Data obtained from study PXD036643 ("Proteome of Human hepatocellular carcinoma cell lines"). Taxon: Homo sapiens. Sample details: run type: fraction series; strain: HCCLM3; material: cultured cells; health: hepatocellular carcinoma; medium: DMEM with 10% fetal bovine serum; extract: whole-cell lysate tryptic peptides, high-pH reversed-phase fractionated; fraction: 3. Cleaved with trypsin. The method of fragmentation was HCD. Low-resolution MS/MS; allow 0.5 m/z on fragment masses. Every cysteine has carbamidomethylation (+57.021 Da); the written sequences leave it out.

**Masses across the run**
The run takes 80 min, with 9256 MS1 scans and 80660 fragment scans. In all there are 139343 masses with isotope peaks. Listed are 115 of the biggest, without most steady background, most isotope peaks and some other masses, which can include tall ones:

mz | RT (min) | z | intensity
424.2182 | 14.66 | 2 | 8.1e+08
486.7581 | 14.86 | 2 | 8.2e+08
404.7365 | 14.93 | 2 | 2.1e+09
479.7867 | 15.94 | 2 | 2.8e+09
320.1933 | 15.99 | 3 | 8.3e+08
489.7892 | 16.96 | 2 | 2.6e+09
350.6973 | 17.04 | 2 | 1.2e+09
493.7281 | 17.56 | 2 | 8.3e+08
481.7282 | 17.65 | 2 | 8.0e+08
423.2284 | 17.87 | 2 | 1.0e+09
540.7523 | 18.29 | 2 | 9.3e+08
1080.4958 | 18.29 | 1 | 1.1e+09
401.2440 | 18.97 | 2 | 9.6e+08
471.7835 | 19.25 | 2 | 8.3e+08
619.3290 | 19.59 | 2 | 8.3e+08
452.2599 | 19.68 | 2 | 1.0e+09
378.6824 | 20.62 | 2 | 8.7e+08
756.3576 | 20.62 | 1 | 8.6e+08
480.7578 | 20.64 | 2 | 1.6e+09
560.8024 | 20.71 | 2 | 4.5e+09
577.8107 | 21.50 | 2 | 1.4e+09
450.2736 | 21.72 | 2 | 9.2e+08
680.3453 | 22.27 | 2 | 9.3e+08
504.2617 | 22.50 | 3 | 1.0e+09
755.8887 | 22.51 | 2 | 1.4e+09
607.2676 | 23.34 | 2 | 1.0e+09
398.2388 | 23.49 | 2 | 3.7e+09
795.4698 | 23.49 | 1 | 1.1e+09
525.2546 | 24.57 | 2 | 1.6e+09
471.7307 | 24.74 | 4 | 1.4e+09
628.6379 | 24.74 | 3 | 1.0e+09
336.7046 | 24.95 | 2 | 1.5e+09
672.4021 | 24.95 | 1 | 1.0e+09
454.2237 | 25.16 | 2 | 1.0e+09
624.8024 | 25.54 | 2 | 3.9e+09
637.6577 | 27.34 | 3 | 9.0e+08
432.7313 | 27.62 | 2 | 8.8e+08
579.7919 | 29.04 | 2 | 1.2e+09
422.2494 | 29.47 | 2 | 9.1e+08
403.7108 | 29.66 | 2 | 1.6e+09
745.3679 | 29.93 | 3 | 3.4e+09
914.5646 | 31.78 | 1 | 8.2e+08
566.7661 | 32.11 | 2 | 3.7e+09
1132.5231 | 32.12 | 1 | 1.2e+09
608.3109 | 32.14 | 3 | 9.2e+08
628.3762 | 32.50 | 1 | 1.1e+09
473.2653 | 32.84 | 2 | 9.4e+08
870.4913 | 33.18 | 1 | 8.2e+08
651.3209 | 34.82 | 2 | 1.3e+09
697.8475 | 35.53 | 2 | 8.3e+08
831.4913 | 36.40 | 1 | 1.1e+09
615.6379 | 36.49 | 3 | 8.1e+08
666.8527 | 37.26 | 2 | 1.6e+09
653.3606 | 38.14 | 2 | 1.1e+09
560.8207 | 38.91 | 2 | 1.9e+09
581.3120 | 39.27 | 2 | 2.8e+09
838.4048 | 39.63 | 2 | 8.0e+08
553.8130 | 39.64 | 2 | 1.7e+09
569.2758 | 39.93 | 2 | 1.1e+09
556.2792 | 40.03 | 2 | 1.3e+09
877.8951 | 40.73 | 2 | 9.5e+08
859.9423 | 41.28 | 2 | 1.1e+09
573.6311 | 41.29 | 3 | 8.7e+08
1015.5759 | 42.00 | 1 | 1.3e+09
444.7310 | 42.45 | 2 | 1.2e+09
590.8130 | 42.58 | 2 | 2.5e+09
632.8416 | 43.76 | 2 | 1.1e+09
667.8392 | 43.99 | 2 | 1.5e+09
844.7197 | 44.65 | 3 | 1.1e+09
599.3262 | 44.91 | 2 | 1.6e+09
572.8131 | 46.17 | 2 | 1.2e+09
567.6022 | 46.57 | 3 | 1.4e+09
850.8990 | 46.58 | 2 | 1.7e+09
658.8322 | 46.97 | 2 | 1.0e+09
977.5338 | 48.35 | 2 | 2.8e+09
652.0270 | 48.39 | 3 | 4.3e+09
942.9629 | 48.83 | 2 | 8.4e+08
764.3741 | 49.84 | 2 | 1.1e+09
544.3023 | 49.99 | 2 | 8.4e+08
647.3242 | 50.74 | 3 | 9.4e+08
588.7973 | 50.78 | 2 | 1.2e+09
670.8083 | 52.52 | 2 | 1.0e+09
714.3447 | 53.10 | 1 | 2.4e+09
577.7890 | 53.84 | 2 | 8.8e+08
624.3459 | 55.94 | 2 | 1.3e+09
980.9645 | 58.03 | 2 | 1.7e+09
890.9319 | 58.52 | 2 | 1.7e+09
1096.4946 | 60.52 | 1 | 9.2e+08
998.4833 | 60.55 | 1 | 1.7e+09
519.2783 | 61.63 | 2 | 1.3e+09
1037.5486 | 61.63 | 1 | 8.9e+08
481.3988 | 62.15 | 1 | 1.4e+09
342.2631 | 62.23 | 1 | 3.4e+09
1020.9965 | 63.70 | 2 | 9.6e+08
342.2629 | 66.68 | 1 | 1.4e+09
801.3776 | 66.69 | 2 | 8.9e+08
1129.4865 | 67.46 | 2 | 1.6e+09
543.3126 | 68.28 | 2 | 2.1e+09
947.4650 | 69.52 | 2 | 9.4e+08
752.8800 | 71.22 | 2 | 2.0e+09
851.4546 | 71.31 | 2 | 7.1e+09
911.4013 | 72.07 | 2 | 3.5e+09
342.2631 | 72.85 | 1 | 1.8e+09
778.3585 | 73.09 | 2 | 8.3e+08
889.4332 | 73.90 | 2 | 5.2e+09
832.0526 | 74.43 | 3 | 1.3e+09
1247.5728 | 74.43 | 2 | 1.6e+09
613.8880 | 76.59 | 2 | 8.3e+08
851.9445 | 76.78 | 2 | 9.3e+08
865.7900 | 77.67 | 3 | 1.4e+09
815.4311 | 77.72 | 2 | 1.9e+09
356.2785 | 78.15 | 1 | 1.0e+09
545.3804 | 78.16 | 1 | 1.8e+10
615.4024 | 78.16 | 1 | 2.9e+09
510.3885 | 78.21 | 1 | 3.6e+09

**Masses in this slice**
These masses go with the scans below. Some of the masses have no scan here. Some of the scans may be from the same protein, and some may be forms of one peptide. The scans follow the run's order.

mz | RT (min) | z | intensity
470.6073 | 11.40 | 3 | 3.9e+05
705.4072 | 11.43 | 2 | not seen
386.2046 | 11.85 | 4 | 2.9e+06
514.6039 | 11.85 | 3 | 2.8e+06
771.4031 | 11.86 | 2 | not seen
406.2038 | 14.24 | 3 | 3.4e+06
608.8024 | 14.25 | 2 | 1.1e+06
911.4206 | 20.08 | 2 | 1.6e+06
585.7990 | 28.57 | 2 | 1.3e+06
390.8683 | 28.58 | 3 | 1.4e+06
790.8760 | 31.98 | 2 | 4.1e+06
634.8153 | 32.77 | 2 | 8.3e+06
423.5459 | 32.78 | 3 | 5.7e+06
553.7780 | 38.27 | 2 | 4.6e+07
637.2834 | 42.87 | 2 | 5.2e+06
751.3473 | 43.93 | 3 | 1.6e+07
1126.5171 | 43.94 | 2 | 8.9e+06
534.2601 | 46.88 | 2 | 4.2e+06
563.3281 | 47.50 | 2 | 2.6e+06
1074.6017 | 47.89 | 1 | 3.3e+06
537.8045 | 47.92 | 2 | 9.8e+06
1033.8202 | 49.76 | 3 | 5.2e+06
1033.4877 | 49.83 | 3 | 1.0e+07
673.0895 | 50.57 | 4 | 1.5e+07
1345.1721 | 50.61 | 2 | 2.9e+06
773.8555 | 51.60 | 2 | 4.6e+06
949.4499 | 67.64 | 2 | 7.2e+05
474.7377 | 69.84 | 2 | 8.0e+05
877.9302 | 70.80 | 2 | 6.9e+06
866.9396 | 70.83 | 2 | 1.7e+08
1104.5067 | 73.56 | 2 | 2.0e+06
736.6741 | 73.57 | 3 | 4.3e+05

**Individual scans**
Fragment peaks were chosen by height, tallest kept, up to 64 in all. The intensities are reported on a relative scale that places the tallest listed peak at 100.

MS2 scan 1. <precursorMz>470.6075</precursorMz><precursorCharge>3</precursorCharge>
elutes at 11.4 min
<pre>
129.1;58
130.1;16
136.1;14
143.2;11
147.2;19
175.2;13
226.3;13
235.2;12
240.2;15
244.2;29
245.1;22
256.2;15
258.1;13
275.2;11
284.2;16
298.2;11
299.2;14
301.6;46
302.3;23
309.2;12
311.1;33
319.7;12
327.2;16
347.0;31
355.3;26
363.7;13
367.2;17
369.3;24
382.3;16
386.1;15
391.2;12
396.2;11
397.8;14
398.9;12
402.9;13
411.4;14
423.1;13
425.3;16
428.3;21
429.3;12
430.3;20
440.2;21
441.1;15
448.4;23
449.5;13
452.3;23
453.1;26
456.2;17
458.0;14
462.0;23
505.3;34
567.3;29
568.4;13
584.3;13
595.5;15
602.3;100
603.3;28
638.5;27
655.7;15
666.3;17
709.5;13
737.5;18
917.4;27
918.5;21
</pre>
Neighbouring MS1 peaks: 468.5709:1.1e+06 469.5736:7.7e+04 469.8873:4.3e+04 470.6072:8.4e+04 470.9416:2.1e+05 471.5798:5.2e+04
Fragment annotation: y(1) +K = 147.2, y(5) = 505.3, y(6) +P = 602.3, y(6)^2 = 301.6, b(6) = 595.5, b(6)^2 = 298.2, b(8) +AA = 737.5, b(8)^2 = 369.3, y(1)-18 = 129.1, y(2)-18 = 258.1, y(4)-18 = 430.3, a(4) = 425.3, y(6) isotope = 603.3
Shortlist:
1) VKKPAAAAAPGTAEK (0.99)
From: Serpin H1 (SERPINH1, P50454)

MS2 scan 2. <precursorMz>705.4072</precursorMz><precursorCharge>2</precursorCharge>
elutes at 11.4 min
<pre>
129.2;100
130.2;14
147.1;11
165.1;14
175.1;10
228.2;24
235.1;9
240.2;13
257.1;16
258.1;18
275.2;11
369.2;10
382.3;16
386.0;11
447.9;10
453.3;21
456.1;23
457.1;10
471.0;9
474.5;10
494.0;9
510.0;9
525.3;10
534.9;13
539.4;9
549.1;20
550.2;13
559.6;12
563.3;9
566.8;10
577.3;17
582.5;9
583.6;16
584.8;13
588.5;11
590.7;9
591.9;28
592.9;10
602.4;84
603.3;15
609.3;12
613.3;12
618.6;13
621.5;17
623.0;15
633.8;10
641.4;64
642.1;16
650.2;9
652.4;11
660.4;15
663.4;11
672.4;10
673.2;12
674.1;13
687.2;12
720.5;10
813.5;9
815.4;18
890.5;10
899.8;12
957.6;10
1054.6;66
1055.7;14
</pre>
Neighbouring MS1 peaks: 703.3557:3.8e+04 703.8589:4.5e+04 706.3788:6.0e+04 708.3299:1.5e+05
Fragment annotation: y(1) +K = 147.1, y(6) = 602.4, y(9) +AAA = 815.4, y(11) +AA = 957.6, y(12) +P = 1054.6, y(13)^2 +K = 591.9, b(2) +VK = 228.2, b(4) +KP = 453.3, y(1)-18 = 129.2, b(6)-18 = 577.3, y(6) isotope = 603.3, y(12) isotope = 1055.7
Shortlist:
1) VKKPAAAAAPGTAEK (0.99)
From: Serpin H1 (SERPINH1, P50454)

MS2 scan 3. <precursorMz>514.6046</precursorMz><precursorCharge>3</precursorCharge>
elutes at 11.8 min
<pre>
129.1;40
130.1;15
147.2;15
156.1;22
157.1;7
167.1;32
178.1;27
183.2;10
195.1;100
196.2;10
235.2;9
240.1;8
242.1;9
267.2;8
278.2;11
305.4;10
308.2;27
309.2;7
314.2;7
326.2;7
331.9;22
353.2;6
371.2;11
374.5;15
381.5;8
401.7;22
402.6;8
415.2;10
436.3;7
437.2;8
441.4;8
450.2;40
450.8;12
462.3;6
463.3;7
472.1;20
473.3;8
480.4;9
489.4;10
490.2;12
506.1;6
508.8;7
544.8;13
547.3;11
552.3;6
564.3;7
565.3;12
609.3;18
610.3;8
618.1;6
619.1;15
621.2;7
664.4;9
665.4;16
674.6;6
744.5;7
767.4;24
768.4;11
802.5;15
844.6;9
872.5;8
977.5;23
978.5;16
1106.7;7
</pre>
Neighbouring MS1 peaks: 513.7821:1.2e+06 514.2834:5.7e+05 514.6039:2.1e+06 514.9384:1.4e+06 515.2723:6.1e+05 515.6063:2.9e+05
Fragment annotation: y(1) +K = 147.2, y(2) +M = 278.2, y(3) +H = 415.2, y(4) +G = 472.1, y(5) +H = 609.3, y(7) +GT = 767.4, y(9) +PL = 977.5, y(9)^2 = 489.4, y(10) +E = 1106.7, y(11)^2 +K = 618.1, y(12)^2 +I = 674.6, y(12)^3 = 450.2, b(2) +GH = 195.1, b(3) +I = 308.2, b(4) +K = 436.3, b(5) +E = 565.3, b(6)^2 +P = 331.9, b(11)^2 = 564.3, y(1)-18 = 129.1, y(9)-18^2 = 480.4, y(10)-18^2 = 544.8, y(12)-18^2 = 665.4, b(5)-18 = 547.3, a(2) = 167.1, precursor-18^3 = 508.8, y(4) isotope = 473.3, y(5) isotope = 610.3, y(7) isotope = 768.4, y(9) isotope = 978.5
Shortlist:
1) GHIKEPLGTHGHMK (0.99)
From: Pre-rRNA-processing protein TSR1 homolog (TSR1, Q2NL82)

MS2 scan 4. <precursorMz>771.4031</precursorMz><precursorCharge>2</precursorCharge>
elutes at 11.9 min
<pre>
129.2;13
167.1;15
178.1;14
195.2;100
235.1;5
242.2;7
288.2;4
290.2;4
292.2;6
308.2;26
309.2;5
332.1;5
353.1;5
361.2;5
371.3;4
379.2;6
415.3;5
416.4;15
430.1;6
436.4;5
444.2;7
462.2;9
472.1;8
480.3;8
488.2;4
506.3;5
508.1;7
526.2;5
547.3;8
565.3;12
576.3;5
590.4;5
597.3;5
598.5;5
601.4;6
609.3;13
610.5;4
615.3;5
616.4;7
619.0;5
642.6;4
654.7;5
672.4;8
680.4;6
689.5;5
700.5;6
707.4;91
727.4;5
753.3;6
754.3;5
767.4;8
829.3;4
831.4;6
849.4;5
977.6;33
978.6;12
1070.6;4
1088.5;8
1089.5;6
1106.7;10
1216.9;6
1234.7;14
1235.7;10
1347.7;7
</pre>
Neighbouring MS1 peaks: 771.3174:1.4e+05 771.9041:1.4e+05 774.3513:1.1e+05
Same neutral mass as scan 3, at another charge and at about the same time. Recurring here: scan 3's b(3), b(4), b(5), y(3), y(5), y(7), y(9) and y(10).
Fragment annotation: y(3) +HMK = 415.3, y(5) +HG = 609.3, y(7) +GT = 767.4, y(9) +PL = 977.6, y(10) +E = 1106.7, y(11) +K = 1234.7, y(12) +I = 1347.7, b(2) +GH = 195.2, b(3) +I = 308.2, b(4) +K = 436.4, b(5) +E = 565.3, b(10) = 1070.6, y(1)-18 = 129.2, b(2)-17 = 178.1, b(3)-18 = 290.2, b(5)-18 = 547.3, a(2) = 167.1, y(5) isotope = 610.5, y(9) isotope = 978.6, y(11) isotope = 1235.7
Shortlist:
1) GHIKEPLGTHGHMK (0.99)
From: Pre-rRNA-processing protein TSR1 homolog (TSR1, Q2NL82)

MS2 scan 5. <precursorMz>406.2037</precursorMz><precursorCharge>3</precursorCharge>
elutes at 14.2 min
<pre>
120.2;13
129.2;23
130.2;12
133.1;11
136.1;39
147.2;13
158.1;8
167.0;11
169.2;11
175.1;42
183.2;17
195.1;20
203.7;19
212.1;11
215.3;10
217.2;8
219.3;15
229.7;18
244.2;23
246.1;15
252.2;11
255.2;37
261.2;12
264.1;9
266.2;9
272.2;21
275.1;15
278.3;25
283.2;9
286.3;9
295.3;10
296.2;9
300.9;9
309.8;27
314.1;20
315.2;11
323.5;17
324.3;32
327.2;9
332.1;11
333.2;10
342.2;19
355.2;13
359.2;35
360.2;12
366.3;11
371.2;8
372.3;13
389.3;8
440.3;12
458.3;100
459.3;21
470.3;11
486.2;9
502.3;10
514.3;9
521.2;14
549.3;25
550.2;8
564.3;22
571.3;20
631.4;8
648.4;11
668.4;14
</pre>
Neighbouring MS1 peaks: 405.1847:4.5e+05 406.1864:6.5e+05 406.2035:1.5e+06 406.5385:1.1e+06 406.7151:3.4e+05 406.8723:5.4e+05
Fragment annotation: y(1) +R = 175.1, y(2) +P = 272.2, y(3) +S = 359.2, y(4) +V = 458.3, y(5) +L = 571.3, y(5)^2 = 286.3, y(6) +P = 668.4, b(2) +GH = 195.1, b(3) +H = 332.1, b(5) +GC = 549.3, b(5)^2 = 275.1, y(1)-17 = 158.1, b(3)-18 = 314.1, y(3) isotope = 360.2, y(4) isotope = 459.3, b(5) isotope = 550.2
Shortlist:
1) GHHGCPLVSPR (0.99)
From: Protein ABHD15 (ABHD15, Q6UXT9)

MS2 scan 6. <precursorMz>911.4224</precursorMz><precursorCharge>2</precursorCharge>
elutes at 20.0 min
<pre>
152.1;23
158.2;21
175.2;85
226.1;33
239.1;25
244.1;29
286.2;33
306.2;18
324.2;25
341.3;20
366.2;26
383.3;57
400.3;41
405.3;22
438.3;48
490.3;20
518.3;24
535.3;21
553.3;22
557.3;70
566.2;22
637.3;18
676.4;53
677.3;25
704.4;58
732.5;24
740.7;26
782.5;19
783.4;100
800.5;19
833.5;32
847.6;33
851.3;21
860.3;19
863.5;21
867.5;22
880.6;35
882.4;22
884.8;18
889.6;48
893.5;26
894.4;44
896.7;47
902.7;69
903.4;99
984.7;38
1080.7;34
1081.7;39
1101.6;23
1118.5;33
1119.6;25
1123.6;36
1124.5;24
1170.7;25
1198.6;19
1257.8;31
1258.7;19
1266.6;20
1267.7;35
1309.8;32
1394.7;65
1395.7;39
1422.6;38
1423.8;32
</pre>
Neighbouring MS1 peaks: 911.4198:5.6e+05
Fragment annotation: y(1) +R = 175.2, y(3) +PQ = 400.3, y(10) = 1118.5, y(13)^2 +HGE(+21.98) = 732.5, b(5) = 553.3, b(6) +E(+21.98) = 704.4, b(11) = 1198.6, b(13) +SH = 1422.6, y(1)-17 = 158.2, y(10)-17 = 1101.6, b(3)-18 = 341.3, b(5)-18 = 535.3, b(12)-18 = 1267.7, a(6) = 676.4, precursor-18^2 = 902.7, y(10) isotope = 1119.6, b(13) isotope = 1423.8
Shortlist:
1) WATHGEPSPVNSHPQR and a sodium ion in place of a proton (+21.982 Da), position not fixed by the fragments (0.40)
2) something else (0.60)
From: Glutamine--fructose-6-phosphate aminotransferase [isomerizing] 1 (GFPT1, Q06210), if the peptide is right

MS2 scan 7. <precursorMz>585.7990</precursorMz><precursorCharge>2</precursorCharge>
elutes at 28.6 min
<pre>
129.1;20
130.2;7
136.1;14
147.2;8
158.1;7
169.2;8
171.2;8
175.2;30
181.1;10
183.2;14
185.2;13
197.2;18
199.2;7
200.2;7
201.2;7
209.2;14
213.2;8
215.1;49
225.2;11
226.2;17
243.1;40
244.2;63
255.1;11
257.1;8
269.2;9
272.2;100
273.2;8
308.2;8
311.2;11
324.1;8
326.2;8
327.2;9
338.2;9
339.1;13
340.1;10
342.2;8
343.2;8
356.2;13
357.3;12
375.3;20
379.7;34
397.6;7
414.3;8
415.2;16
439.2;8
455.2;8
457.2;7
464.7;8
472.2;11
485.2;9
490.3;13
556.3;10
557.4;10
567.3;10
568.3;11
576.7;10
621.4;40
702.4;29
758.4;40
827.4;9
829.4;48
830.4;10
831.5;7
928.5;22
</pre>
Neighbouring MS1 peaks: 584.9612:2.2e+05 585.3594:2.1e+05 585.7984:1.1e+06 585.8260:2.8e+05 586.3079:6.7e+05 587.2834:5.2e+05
Fragment annotation: y(1) +R = 175.2, y(3) +TV = 375.3, y(4) +D = 490.3, y(5) +M = 621.4, y(5)^2 = 311.2, y(6) +H = 758.4, y(6)^2 = 379.7, y(7) +A = 829.4, y(7)^2 = 415.2, y(8) +V = 928.5, y(8)^2 = 464.7, b(2) +EL = 243.1, b(3) +V = 342.2, y(1)-17 = 158.1, y(2)-17 = 257.1, y(4)-18 = 472.2, b(2)-18 = 225.2, b(3)-18 = 324.1, a(2) = 215.1, precursor-18^2 = 576.7, y(7) isotope = 830.4
Shortlist:
1) ELVAHMDTVR (0.99)
From: DENN domain-containing protein 3 (DENND3, A2RUS2)

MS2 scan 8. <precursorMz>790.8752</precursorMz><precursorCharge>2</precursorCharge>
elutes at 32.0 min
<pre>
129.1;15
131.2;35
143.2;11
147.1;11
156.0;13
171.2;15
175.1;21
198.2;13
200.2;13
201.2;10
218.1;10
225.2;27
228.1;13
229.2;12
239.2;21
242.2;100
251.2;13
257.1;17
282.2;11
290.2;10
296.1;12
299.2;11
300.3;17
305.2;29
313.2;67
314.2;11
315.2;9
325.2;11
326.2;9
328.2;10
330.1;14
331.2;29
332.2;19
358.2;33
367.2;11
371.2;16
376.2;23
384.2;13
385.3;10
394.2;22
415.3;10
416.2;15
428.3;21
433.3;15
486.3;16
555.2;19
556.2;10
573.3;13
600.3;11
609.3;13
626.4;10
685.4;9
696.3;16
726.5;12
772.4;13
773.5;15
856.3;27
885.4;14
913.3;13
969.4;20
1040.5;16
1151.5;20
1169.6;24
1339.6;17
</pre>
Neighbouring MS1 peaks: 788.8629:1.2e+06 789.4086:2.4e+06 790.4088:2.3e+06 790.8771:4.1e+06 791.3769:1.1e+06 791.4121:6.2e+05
Fragment annotation: y(1) +H = 156.0, y(2) +T = 257.1, y(5) +SQH = 609.3, y(6) +S = 696.3, y(7) +C = 856.3, y(8) +L = 969.4, y(9) +A = 1040.5, y(12) +AVE = 1339.6, b(2) +LQ = 242.2, b(3) +A = 313.2, b(8) = 885.4, y(10)-18 = 1151.5, b(2)-17 = 225.2, b(3)-17 = 296.1, a(4) = 384.2, y(3) or b(4)-18 = 394.2, y(10) or b(11)-18 = 1169.6
Shortlist:
1) LQAVEALCSSQHTH (0.99)
From: CAP-Gly domain-containing linker protein 2 (CLIP2, Q9UDT6)

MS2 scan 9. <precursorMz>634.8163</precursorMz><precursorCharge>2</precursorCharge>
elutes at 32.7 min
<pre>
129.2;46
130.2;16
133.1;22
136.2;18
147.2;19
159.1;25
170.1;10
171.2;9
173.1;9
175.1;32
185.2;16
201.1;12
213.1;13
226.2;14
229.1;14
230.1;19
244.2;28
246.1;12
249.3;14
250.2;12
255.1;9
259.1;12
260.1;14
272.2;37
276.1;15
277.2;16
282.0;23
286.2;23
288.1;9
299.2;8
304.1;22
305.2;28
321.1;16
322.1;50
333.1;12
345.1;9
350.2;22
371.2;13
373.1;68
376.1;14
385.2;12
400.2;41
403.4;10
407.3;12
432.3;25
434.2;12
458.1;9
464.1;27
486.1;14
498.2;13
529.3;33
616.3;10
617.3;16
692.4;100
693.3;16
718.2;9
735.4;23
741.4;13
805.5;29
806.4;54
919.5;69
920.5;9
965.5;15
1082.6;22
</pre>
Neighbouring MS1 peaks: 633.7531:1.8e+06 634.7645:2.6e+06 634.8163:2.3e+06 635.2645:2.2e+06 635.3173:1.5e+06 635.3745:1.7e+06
Fragment annotation: y(1) +R = 175.1, y(2) +E = 304.1, y(3) +K = 432.3, y(6) +TSD = 735.4, y(7) +A = 806.4, y(8) +L = 919.5, y(9) +Y = 1082.6, b(2) +WY = 350.2, b(8) = 965.5, y(2)-18 = 286.2, y(4)-18 = 529.3, y(5)-18 = 616.3, a(2) = 322.1, b(5)-18 or y(5)-17 = 617.3, Imm-Y = 136.2, y(8) isotope = 920.5
Shortlist:
1) WYLATSDKER (0.99)
From: AP-1 complex subunit sigma-1A (AP1S1, P61966)

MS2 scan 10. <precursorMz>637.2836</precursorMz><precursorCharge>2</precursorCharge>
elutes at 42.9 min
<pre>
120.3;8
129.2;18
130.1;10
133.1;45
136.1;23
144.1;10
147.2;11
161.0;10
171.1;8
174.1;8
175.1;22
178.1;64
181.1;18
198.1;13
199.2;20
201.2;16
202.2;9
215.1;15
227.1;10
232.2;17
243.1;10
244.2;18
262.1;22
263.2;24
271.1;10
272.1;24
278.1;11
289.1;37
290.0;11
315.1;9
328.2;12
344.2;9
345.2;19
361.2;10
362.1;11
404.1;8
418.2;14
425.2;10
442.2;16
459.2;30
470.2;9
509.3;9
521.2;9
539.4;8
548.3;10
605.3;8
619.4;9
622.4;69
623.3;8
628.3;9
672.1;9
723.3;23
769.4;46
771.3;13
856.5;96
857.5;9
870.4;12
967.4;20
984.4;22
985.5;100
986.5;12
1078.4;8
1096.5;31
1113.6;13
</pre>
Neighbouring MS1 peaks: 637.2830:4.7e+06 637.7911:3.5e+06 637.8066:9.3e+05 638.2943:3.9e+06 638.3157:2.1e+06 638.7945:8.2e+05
Fragment annotation: y(1) +R = 175.1, y(2) +G = 232.2, y(3) +L = 345.2, y(4) +N = 459.2, y(5) +Y = 622.4, y(6) +F = 769.4, y(7) +S = 856.5, y(8) +E = 985.5, y(9) +Q = 1113.6, b(2) +CQ = 289.1, b(3) +E = 418.2, y(2)-17 = 215.1, y(3)-17 = 328.2, y(4)-17 = 442.2, y(5)-17 = 605.3, y(8)-18 = 967.4, y(9)-17 = 1096.5, b(2)-18 = 271.1, b(2)-17 = 272.1, a(1) = 133.1, precursor-18^2 = 628.3, Imm-Y = 136.1, y(5) isotope = 623.3, y(7) isotope = 857.5, y(8) isotope = 986.5
Shortlist:
1) CQESFYNLGR (0.99)
From: General transcription factor 3C polypeptide 3 (GTF3C3, Q9Y5Q9)

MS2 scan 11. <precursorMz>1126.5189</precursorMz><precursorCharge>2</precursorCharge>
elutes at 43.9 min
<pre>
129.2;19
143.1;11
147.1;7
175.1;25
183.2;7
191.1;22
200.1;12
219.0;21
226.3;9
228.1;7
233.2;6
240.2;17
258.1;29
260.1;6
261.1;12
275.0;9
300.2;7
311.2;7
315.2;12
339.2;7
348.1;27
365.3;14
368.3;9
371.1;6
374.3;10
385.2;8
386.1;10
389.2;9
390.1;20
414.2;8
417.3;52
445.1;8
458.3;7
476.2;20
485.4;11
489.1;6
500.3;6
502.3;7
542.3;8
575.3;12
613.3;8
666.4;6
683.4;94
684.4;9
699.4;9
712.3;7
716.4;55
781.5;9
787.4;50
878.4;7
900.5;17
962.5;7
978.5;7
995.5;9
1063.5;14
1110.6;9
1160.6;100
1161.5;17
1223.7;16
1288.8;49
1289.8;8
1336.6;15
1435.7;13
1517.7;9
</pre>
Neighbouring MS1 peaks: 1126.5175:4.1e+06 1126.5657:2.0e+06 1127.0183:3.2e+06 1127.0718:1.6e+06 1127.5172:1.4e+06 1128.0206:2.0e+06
Fragment annotation: y(1) +R = 175.1, y(3) +LE = 417.3, y(6) +PSD = 716.4, y(7) +A = 787.4, y(8) +I = 900.5, y(9) +Y = 1063.5, y(10) +P = 1160.6, y(11) +K = 1288.8, y(14) +GGD = 1517.7, b(2) +SM = 219.0, b(3) +E = 348.1, b(4) +Q = 476.2, b(5) +V = 575.3, y(6)-17 = 699.4, b(4)-18 = 458.3, a(2) = 191.1, y(10) isotope = 1161.5, y(11) isotope = 1289.8
Shortlist:
1) SMEQVCGGDKPYIAPSDLER (0.99)
From: Atlastin-2 (ATL2, Q8NHH9)

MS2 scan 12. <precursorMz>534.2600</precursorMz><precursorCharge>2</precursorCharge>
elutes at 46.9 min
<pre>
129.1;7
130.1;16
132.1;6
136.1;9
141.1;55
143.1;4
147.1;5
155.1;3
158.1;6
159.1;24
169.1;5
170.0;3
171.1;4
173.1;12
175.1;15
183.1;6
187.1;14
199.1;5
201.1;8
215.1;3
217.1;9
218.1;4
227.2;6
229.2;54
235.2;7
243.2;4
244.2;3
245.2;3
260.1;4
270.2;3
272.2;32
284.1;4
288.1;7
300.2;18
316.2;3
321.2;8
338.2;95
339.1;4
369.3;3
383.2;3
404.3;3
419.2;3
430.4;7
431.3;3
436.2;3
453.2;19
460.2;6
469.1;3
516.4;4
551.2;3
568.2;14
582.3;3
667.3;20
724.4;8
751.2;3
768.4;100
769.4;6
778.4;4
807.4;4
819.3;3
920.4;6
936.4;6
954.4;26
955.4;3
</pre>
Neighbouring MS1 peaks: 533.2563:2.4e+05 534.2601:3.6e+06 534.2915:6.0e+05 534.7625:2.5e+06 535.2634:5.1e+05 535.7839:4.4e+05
Fragment annotation: y(1) +R = 175.1, y(2) +Y = 338.2, y(3) +D = 453.2, y(4) +D = 568.2, y(5) +V = 667.3, y(6) +T = 768.4, y(7) +W = 954.4, b(2) +IW = 300.2, y(1)-17 = 158.1, y(2)-17 = 321.2, y(3)-17 = 436.2, y(4)-17 = 551.2, y(7)-18 = 936.4, b(3)-18 = 383.2, a(2) = 272.2, Imm-Y = 136.1, Imm-W = 159.1, y(6) isotope = 769.4, y(7) isotope = 955.4
Shortlist:
1) IWTVDDYR (0.99)
From: Autophagy-related protein 16-1 (ATG16L1, Q676U5)

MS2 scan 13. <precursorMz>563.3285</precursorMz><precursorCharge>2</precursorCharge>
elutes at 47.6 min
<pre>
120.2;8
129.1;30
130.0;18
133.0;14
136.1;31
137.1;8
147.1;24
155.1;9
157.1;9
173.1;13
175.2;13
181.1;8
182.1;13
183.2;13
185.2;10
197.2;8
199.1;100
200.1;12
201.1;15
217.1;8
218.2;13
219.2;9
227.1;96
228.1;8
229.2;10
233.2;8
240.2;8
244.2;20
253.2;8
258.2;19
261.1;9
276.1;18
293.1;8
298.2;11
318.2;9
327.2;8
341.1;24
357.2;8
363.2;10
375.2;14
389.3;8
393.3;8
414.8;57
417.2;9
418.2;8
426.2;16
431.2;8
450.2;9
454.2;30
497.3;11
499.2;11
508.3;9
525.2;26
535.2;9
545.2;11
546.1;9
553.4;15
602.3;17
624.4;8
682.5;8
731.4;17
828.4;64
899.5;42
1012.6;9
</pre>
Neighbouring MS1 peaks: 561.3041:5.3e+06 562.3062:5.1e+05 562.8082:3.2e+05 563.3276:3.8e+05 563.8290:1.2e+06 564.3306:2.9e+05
Fragment annotation: y(1) +K = 147.1, y(2) +E = 276.1, y(3) +V = 375.2, y(5) +NL = 602.3, y(6) +E = 731.4, y(7) +P = 828.4, y(7)^2 = 414.8, y(8) +A = 899.5, y(8)^2 = 450.2, y(9) +L = 1012.6, b(2) +LL = 227.1, b(3) +A = 298.2, y(1)-18 = 129.1, y(2)-18 = 258.2, a(2) = 199.1
Shortlist:
1) LLAPENLVEK (0.99)
From: Atlastin-2 (ATL2, Q8NHH9)

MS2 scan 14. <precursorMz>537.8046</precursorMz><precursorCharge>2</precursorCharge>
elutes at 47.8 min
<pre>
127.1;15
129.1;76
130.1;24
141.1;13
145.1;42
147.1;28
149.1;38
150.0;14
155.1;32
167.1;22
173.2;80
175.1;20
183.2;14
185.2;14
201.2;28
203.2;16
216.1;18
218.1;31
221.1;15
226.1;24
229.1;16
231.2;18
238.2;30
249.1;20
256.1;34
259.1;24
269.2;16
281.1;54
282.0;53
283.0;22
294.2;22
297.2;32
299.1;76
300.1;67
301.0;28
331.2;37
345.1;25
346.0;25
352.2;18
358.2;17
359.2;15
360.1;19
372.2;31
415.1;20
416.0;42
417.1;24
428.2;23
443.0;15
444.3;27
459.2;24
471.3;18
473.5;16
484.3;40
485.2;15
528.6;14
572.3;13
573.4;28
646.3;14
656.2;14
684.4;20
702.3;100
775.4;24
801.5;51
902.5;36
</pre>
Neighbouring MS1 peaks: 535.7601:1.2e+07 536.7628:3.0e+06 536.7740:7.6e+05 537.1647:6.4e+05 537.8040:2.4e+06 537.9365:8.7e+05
Fragment annotation: y(1) +K = 147.1, y(2) +A = 218.1, y(3) +L = 331.2, y(4) +I = 444.3, y(5) +E = 573.4, y(6) +E = 702.3, y(7) +V = 801.5, y(8) +T = 902.5, b(2) +AT = 173.2, y(1)-18 = 129.1, y(6)-18 = 684.4, b(2)-18 = 155.1, b(3)-18 = 256.1, b(5)-18 = 484.3, a(2) = 145.1, b(5)-18 isotope = 485.2
Shortlist:
1) ATTVEEILAK (0.99)
From: 182 kDa tankyrase-1-binding protein (TNKS1BP1, Q9C0C2)

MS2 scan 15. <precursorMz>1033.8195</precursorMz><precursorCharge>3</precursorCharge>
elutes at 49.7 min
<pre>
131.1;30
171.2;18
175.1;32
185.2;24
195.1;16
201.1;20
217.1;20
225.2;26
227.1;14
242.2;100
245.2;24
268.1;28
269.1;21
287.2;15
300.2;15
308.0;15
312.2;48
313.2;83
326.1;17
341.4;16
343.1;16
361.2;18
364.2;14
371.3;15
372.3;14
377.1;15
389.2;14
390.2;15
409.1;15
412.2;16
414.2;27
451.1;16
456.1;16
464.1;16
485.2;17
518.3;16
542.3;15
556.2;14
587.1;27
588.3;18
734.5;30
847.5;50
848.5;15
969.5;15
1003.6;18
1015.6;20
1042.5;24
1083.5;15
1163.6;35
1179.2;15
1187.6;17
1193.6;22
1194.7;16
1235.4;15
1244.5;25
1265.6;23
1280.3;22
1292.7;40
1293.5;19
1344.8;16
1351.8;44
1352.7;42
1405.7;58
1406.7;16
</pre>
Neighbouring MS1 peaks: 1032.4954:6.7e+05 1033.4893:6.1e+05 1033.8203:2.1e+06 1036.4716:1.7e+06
Fragment annotation: y(1) +R = 175.1, y(3) +TI = 389.2, y(4) +E = 518.3, y(6) +SE = 734.5, y(7) +I = 847.5, y(10) +SND = 1163.6, y(11) +E = 1292.7, y(12) +I = 1405.7, y(21)^2 = 1244.5, b(2) +LQ = 242.2, b(3) +A = 313.2, b(4) +V = 412.2, y(3)-18 = 371.3, b(2)-17 = 225.2, b(11) or y(20)^2 = 1187.6, y(7) isotope = 848.5, y(11) isotope = 1293.5, y(12) isotope = 1406.7
Shortlist:
1) LQAVEALCSSQHTHMIESNDISEETIR with an M+1 precursor (0.75)
2) LQAVEALCSSQ(+0.98)HTHMIESNDISEETIR (0.05)
3) something else (0.20)
From: CAP-Gly domain-containing linker protein 2 (CLIP2, Q9UDT6), if the peptide is right

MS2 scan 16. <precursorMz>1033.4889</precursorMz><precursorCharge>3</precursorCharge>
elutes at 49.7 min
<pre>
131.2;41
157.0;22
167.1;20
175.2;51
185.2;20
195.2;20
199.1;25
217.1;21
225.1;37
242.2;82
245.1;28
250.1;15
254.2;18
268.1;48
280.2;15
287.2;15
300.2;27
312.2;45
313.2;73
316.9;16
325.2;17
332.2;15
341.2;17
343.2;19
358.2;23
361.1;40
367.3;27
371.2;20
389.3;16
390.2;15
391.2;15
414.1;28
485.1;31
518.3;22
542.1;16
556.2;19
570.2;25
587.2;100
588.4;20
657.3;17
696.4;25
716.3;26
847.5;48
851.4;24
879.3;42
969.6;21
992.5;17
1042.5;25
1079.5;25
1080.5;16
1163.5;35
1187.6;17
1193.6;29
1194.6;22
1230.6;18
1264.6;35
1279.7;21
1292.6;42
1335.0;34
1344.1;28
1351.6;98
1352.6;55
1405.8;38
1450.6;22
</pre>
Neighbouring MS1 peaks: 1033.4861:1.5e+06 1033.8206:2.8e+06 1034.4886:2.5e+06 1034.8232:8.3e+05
Fragment annotation: y(1) +R = 175.2, y(3) +TI = 389.3, y(3)^2 = 195.2, y(4) +E = 518.3, y(10) = 1163.5, y(11) +E = 1292.6, y(12) +I = 1405.8, y(22)^2 = 1279.7, y(23)^2 +E = 1344.1, b(2) +LQ = 242.2, b(3) +A = 313.2, y(3)-18 = 371.2, y(6)-18 = 716.3, b(2)-17 = 225.1, b(10)-17 = 1042.5, y(7) or b(15)^2 = 847.5, y(20)^2 or b(11) = 1187.6
Shortlist:
1) LQAVEALCSSQHTHMIESNDISEETIR (0.99)
From: CAP-Gly domain-containing linker protein 2 (CLIP2, Q9UDT6)

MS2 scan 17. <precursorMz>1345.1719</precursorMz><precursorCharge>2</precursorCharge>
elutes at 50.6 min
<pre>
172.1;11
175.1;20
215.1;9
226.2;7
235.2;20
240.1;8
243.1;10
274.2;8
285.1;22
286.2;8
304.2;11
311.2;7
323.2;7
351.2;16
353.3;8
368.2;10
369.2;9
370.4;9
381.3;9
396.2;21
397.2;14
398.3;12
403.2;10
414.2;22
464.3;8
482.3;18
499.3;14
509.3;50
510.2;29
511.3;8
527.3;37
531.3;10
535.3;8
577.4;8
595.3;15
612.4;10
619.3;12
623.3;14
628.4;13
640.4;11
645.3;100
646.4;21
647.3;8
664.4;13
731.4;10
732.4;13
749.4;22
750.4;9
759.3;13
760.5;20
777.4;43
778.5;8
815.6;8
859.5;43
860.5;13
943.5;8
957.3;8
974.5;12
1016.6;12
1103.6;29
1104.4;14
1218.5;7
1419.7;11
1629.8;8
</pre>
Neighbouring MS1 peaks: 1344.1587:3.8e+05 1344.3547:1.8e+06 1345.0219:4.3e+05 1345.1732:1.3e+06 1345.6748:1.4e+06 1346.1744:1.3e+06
Fragment annotation: y(1) +R = 175.1, y(2) +E = 304.2, y(3) +V = 403.2, y(4) +K = 531.3, y(5) +N = 645.3, y(7) +VD = 859.5, y(8) +D = 974.5, y(9) +E = 1103.6, y(10) +D = 1218.5, y(12) +SN = 1419.7, y(14) +PI = 1629.8, y(14)^2 = 815.6, b(2) +EI = 243.1, b(4) +GN = 414.2, b(5) +L = 527.3, b(6) +L = 640.4, b(7) +H = 777.4, y(5)-17 = 628.4, y(18)-18^2 = 1016.6, b(2)-17 = 226.2, b(4)-18 = 396.2, b(5)-18 = 509.3, b(6)-17 = 623.3, b(7)-18 = 759.3, b(9)-18 = 943.5, a(2) = 215.1, a(5) = 499.3, a(6) = 612.4, a(7) = 749.4, y(6) or b(7)-17 = 760.5, y(5) isotope = 646.4, b(7) isotope = 778.5, y(7) isotope = 860.5, y(9) isotope = 1104.4
Shortlist:
1) EIGNLLHPSVPISNDEDVDNKVER (0.99)
From: Serine--tRNA ligase, cytoplasmic (SARS1, P49591)

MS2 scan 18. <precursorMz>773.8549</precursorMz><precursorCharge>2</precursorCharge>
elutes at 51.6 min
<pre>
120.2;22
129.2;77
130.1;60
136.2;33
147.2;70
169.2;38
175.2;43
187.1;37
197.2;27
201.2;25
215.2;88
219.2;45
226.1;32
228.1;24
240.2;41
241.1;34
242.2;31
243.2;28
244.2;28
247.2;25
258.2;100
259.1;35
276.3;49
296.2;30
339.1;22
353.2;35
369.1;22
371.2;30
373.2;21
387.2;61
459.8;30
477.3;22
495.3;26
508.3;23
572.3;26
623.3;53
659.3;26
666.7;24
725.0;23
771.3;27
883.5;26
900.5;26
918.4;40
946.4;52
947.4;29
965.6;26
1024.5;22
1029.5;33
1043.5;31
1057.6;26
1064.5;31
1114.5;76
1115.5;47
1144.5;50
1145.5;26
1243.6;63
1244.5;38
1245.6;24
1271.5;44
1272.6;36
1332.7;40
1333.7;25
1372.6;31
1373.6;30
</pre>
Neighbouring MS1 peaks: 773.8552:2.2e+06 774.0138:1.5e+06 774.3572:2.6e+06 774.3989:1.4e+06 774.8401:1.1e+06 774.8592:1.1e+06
Fragment annotation: y(1) +K = 147.2, y(2) +E = 276.3, y(5) +PVE(+21.98) = 623.3, y(7) +LF = 883.5, y(8) +C = 1043.5, y(9) +T = 1144.5, y(11) +ST = 1332.7, y(11)^2 = 666.7, b(2) +VD = 215.2, b(11) = 1271.5, y(1)-18 = 129.2, y(4)-18 = 508.3, b(2)-18 = 197.2, a(2) = 187.1, Imm-F = 120.2, y(9) isotope = 1145.5, b(11) isotope = 1272.6, y(11) isotope = 1333.7
Shortlist:
1) VDSTTCLFPVEEK with a sodium ion in place of a proton (+21.982 Da); the site is not settled (0.90)
From: Glutamine--fructose-6-phosphate aminotransferase [isomerizing] 1 (GFPT1, Q06210)

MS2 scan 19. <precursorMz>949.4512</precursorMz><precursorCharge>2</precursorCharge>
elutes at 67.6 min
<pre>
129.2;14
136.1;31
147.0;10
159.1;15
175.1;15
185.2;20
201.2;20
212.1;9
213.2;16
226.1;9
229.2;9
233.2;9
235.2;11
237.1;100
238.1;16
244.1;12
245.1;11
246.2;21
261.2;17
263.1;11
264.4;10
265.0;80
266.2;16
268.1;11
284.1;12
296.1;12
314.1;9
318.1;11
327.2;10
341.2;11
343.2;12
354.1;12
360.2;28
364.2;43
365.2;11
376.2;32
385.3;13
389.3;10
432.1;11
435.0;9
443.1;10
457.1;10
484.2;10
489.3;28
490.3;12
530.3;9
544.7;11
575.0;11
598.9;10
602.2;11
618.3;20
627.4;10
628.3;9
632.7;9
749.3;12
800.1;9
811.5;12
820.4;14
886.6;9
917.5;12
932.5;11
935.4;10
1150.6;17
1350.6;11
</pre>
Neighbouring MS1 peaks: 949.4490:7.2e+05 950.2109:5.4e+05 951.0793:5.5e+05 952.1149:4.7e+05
Fragment annotation: y(1) +K = 147.0, y(2) +V = 246.2, y(3) +W = 432.1, y(4) +G = 489.3, y(5) +E = 618.3, y(6) +M = 749.3, y(7) +A = 820.4, y(8) +D = 935.4, y(10) +SQ = 1150.6, y(12) +AE = 1350.6, b(2) +TY = 265.0, b(3) +V = 364.2, y(1)-18 = 129.2, b(5)-18 = 530.3, a(2) = 237.1, Imm-Y = 136.1, Imm-W = 159.1, b(3) isotope = 365.2, y(4) isotope = 490.3
Shortlist:
1) TYVLAAESQDAMEGWVK (0.99)
From: Sesquipedalian-1 (PHETA1, Q8N4B1)

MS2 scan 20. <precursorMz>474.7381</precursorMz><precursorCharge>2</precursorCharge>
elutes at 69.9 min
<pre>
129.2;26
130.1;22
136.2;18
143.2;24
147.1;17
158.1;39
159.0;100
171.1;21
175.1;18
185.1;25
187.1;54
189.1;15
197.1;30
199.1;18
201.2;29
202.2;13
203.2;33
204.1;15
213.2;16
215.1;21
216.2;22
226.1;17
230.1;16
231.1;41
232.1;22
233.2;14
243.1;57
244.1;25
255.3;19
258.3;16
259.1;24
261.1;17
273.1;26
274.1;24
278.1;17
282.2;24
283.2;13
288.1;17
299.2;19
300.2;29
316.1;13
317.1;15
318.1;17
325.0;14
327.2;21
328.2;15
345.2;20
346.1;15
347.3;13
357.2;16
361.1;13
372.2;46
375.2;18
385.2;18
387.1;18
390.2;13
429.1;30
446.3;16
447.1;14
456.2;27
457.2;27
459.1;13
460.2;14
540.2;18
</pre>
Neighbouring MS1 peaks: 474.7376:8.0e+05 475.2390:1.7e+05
Fragment annotation: y(2) +LA = 203.2, b(2) +SV = 187.1, b(3) +L = 300.2, b(4) +E = 429.1, b(3)-18 = 282.2, a(2) = 159.0
Shortlist:
1) SVLEEMGLA (0.85)
2) something else (0.15)
From: AP-1 complex subunit sigma-1A (AP1S1, P61966)

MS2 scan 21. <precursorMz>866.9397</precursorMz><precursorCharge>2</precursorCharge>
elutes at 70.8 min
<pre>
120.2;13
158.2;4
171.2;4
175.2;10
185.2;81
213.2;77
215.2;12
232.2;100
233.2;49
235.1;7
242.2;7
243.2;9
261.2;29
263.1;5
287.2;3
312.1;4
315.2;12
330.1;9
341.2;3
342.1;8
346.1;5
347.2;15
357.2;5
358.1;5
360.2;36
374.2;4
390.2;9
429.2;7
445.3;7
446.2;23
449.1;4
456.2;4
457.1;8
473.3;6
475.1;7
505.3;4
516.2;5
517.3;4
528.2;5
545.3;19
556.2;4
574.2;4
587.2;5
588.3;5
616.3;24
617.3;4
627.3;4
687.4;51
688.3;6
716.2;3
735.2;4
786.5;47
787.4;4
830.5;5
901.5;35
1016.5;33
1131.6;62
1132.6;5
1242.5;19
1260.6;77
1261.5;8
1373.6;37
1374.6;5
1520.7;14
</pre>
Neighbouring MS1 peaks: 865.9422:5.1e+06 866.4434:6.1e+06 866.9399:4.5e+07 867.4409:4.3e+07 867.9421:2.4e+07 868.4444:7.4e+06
Fragment annotation: y(1) +R = 175.2, y(2) +G = 232.2, y(3) +D = 347.2, y(4) +V = 446.2, y(5) +V = 545.3, y(6) +A = 616.3, y(7) +A = 687.4, y(8) +V = 786.5, y(9) +D = 901.5, y(10) +D = 1016.5, y(11) +D = 1131.6, y(12) +E = 1260.6, y(13) +L = 1373.6, y(14) +F = 1520.7, b(2) +VI = 213.2, b(3) +F = 360.2, b(4) +L = 473.3, y(1)-17 = 158.2, y(2)-17 = 215.2, y(3)-17 = 330.1, y(4)-17 = 429.2, y(5)-17 = 528.2, y(12)-18 = 1242.5, b(3)-18 = 342.1, a(2) = 185.2, a(4) = 445.3, Imm-F = 120.2, y(6) isotope = 617.3, y(7) isotope = 688.3, y(8) isotope = 787.4, y(11) isotope = 1132.6, y(12) isotope = 1261.5, y(13) isotope = 1374.6
Shortlist:
1) VIFLEDDDVAAVVDGR (0.99)
From: Glutamine--fructose-6-phosphate aminotransferase [isomerizing] 1 (GFPT1, Q06210)

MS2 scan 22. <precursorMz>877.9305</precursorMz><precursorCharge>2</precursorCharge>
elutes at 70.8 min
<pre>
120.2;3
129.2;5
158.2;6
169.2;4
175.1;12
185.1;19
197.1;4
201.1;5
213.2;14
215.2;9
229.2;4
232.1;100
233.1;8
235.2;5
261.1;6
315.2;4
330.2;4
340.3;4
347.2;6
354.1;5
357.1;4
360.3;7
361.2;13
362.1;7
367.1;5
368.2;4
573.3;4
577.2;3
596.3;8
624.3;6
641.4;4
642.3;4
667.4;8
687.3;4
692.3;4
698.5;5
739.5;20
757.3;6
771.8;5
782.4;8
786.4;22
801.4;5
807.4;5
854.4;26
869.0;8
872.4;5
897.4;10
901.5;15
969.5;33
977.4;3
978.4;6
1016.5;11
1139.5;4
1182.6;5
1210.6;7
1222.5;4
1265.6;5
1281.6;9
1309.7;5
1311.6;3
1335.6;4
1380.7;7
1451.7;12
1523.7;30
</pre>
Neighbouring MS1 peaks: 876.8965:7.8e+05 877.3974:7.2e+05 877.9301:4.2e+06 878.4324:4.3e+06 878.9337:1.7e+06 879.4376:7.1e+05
Against scan 21, the neutral mass is about 21.98 Da heavier. Shared peaks include that scan's b(3), y(1), y(2), y(3), y(7), y(8), y(9) and y(10).
Fragment annotation: y(1) +R = 175.1, y(2) +G = 232.1, y(3) +D = 347.2, y(7) = 687.3, y(8) +V = 786.4, y(9) +D = 901.5, y(10) +D = 1016.5, y(13)^2 +LE(+21.98)D = 698.5, y(14)^2 +F = 771.8, b(2) +VI = 213.2, b(3) +F = 360.3, b(5) +LE(+21.98) = 624.3, b(6) +D = 739.5, b(7) +D = 854.4, b(8) +D = 969.5, b(10) +VA = 1139.5, b(11) +A = 1210.6, b(12) +V = 1309.7, b(14) +VD = 1523.7, y(1)-17 = 158.2, y(2)-17 = 215.2, y(3)-17 = 330.2, y(12)-17 = 1265.6, a(2) = 185.1, a(5) = 596.3, a(11) = 1182.6, a(12) = 1281.6, precursor-18^2 = 869.0, Imm-F = 120.2
Shortlist:
1) VIFLEDDDVAAVVDGR with a sodium ion in place of a proton (+21.982 Da) (unlocalised) (0.90)
From: Glutamine--fructose-6-phosphate aminotransferase [isomerizing] 1 (GFPT1, Q06210)

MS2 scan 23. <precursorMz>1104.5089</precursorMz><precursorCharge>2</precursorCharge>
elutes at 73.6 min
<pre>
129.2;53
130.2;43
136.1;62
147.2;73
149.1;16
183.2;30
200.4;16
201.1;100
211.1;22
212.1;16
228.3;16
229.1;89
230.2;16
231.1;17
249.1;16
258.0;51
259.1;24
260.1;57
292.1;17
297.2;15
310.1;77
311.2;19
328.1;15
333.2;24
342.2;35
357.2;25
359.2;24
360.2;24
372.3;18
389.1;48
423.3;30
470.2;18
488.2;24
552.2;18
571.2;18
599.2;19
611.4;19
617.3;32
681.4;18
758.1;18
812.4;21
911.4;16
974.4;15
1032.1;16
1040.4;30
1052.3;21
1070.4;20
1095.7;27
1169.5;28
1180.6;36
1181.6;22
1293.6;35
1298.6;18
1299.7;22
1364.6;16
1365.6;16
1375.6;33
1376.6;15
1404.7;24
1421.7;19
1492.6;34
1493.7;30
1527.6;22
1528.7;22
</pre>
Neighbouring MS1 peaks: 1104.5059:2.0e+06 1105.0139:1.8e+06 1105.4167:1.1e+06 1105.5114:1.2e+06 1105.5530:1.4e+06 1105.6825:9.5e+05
Fragment annotation: y(1) +K = 147.2, y(2) +Y = 310.1, y(3) +L = 423.3, y(4) +E = 552.2, y(5) +E = 681.4, y(9) = 1180.6, y(10) +L = 1293.6, y(11) +Q = 1421.7, y(12) +A = 1492.6, y(17)^2 = 1040.4, b(2) +EV = 229.1, b(3) +M = 360.2, b(4) +Q = 488.2, b(5) +E = 617.3, b(13) = 1527.6, y(2)-18 = 292.1, y(11)-17 = 1404.7, b(2)-18 = 211.1, b(3)-18 = 342.2, b(4)-18 = 470.2, b(5)-18 = 599.2, a(2) = 201.1, precursor-18^2 = 1095.7, Imm-Y = 136.1, y(9) isotope = 1181.6, y(12) isotope = 1493.7, b(13) isotope = 1528.7
Shortlist:
1) EVMQEVAQLSQFDEELYK with a sodium ion in place of a proton (+21.982 Da) (unlocalised) (0.90)
From: Serine--tRNA ligase, cytoplasmic (SARS1, P49591)

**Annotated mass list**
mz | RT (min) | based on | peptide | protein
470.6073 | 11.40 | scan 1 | VKKPAAAAAPGTAEK | SERPINH1
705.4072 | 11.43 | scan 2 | VKKPAAAAAPGTAEK | SERPINH1
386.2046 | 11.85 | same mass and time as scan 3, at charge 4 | GHIKEPLGTHGHMK | TSR1
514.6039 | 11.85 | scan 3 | GHIKEPLGTHGHMK | TSR1
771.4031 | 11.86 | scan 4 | GHIKEPLGTHGHMK | TSR1
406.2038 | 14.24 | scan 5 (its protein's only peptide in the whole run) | GHHGCPLVSPR | ABHD15 (rests on one peptide)
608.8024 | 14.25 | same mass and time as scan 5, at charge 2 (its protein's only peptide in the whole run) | GHHGCPLVSPR | ABHD15 (rests on one peptide)
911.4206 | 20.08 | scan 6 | WATHGEPSPVNSHPQR with a sodium ion in place of a proton (+21.982 Da) (unlocalised) (only a guess) | GFPT1, if the peptide is right
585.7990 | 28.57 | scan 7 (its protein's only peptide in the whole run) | ELVAHMDTVR | DENND3 (rests on one peptide)
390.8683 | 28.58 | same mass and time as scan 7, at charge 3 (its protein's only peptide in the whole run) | ELVAHMDTVR | DENND3 (rests on one peptide)
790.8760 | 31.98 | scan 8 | LQAVEALCSSQHTH | CLIP2
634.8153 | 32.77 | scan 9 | WYLATSDKER | AP1S1
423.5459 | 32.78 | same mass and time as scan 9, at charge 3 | WYLATSDKER | AP1S1
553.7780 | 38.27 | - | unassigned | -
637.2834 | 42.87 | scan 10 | CQESFYNLGR | GTF3C3
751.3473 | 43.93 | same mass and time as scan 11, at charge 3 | SMEQVCGGDKPYIAPSDLER | ATL2
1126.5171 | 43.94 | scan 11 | SMEQVCGGDKPYIAPSDLER | ATL2
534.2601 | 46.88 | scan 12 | IWTVDDYR | ATG16L1
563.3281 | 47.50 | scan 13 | LLAPENLVEK | ATL2
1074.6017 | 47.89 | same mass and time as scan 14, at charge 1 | ATTVEEILAK | TNKS1BP1
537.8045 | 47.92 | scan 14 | ATTVEEILAK | TNKS1BP1
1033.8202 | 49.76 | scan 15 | LQAVEALCSSQHTHMIESNDISEETIR with an M+1 precursor (uncertain) | CLIP2, if the peptide is right
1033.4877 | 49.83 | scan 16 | LQAVEALCSSQHTHMIESNDISEETIR | CLIP2
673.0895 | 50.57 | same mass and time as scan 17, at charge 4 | EIGNLLHPSVPISNDEDVDNKVER | SARS1
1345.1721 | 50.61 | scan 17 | EIGNLLHPSVPISNDEDVDNKVER | SARS1
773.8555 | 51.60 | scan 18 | VDSTTCLFPVEEK + a sodium ion in place of a proton (+21.982 Da) (site open) | GFPT1
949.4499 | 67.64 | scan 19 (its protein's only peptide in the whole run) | TYVLAAESQDAMEGWVK | PHETA1 (rests on one peptide)
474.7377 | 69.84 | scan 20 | SVLEEMGLA | AP1S1
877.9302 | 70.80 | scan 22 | VIFLEDDDVAAVVDGR, carrying a sodium ion in place of a proton (+21.982 Da) at an undetermined site | GFPT1
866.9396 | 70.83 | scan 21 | VIFLEDDDVAAVVDGR | GFPT1
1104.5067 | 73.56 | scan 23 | EVMQEVAQLSQFDEELYK plus a sodium ion in place of a proton (+21.982 Da), site not determined | SARS1
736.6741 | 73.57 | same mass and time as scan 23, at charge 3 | EVMQEVAQLSQFDEELYK + a sodium ion in place of a proton (+21.982 Da) (site open) | SARS1

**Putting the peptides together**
- Scans 8 and 16: 2 peptides of CAP-Gly domain-containing linker protein 2 (CLIP2, Q9UDT6). These scans cover residues 794-820 of its 1046 residues. Scan 15 may belong here too.
- Scans 9 and 20: 2 peptides of AP-1 complex subunit sigma-1A (AP1S1, P61966). These scans cover residues 19-28 and 150-158 of its 158 residues.
- Scans 11 and 13: 2 peptides of Atlastin-2 (ATL2, Q8NHH9). These scans cover residues 331-340 and 397-416 of its 583 residues.
- Scans 17 and 23: 2 peptides of Serine--tRNA ligase, cytoplasmic (SARS1, P49591). These scans cover residues 134-157 and 232-249 of its 514 residues.
- Scans 18, 21 and 22: 2 peptides of Glutamine--fructose-6-phosphate aminotransferase [isomerizing] 1 (GFPT1, Q06210). These scans cover residues 259-271 and 291-306 of its 699 residues. Scan 6 may belong here too.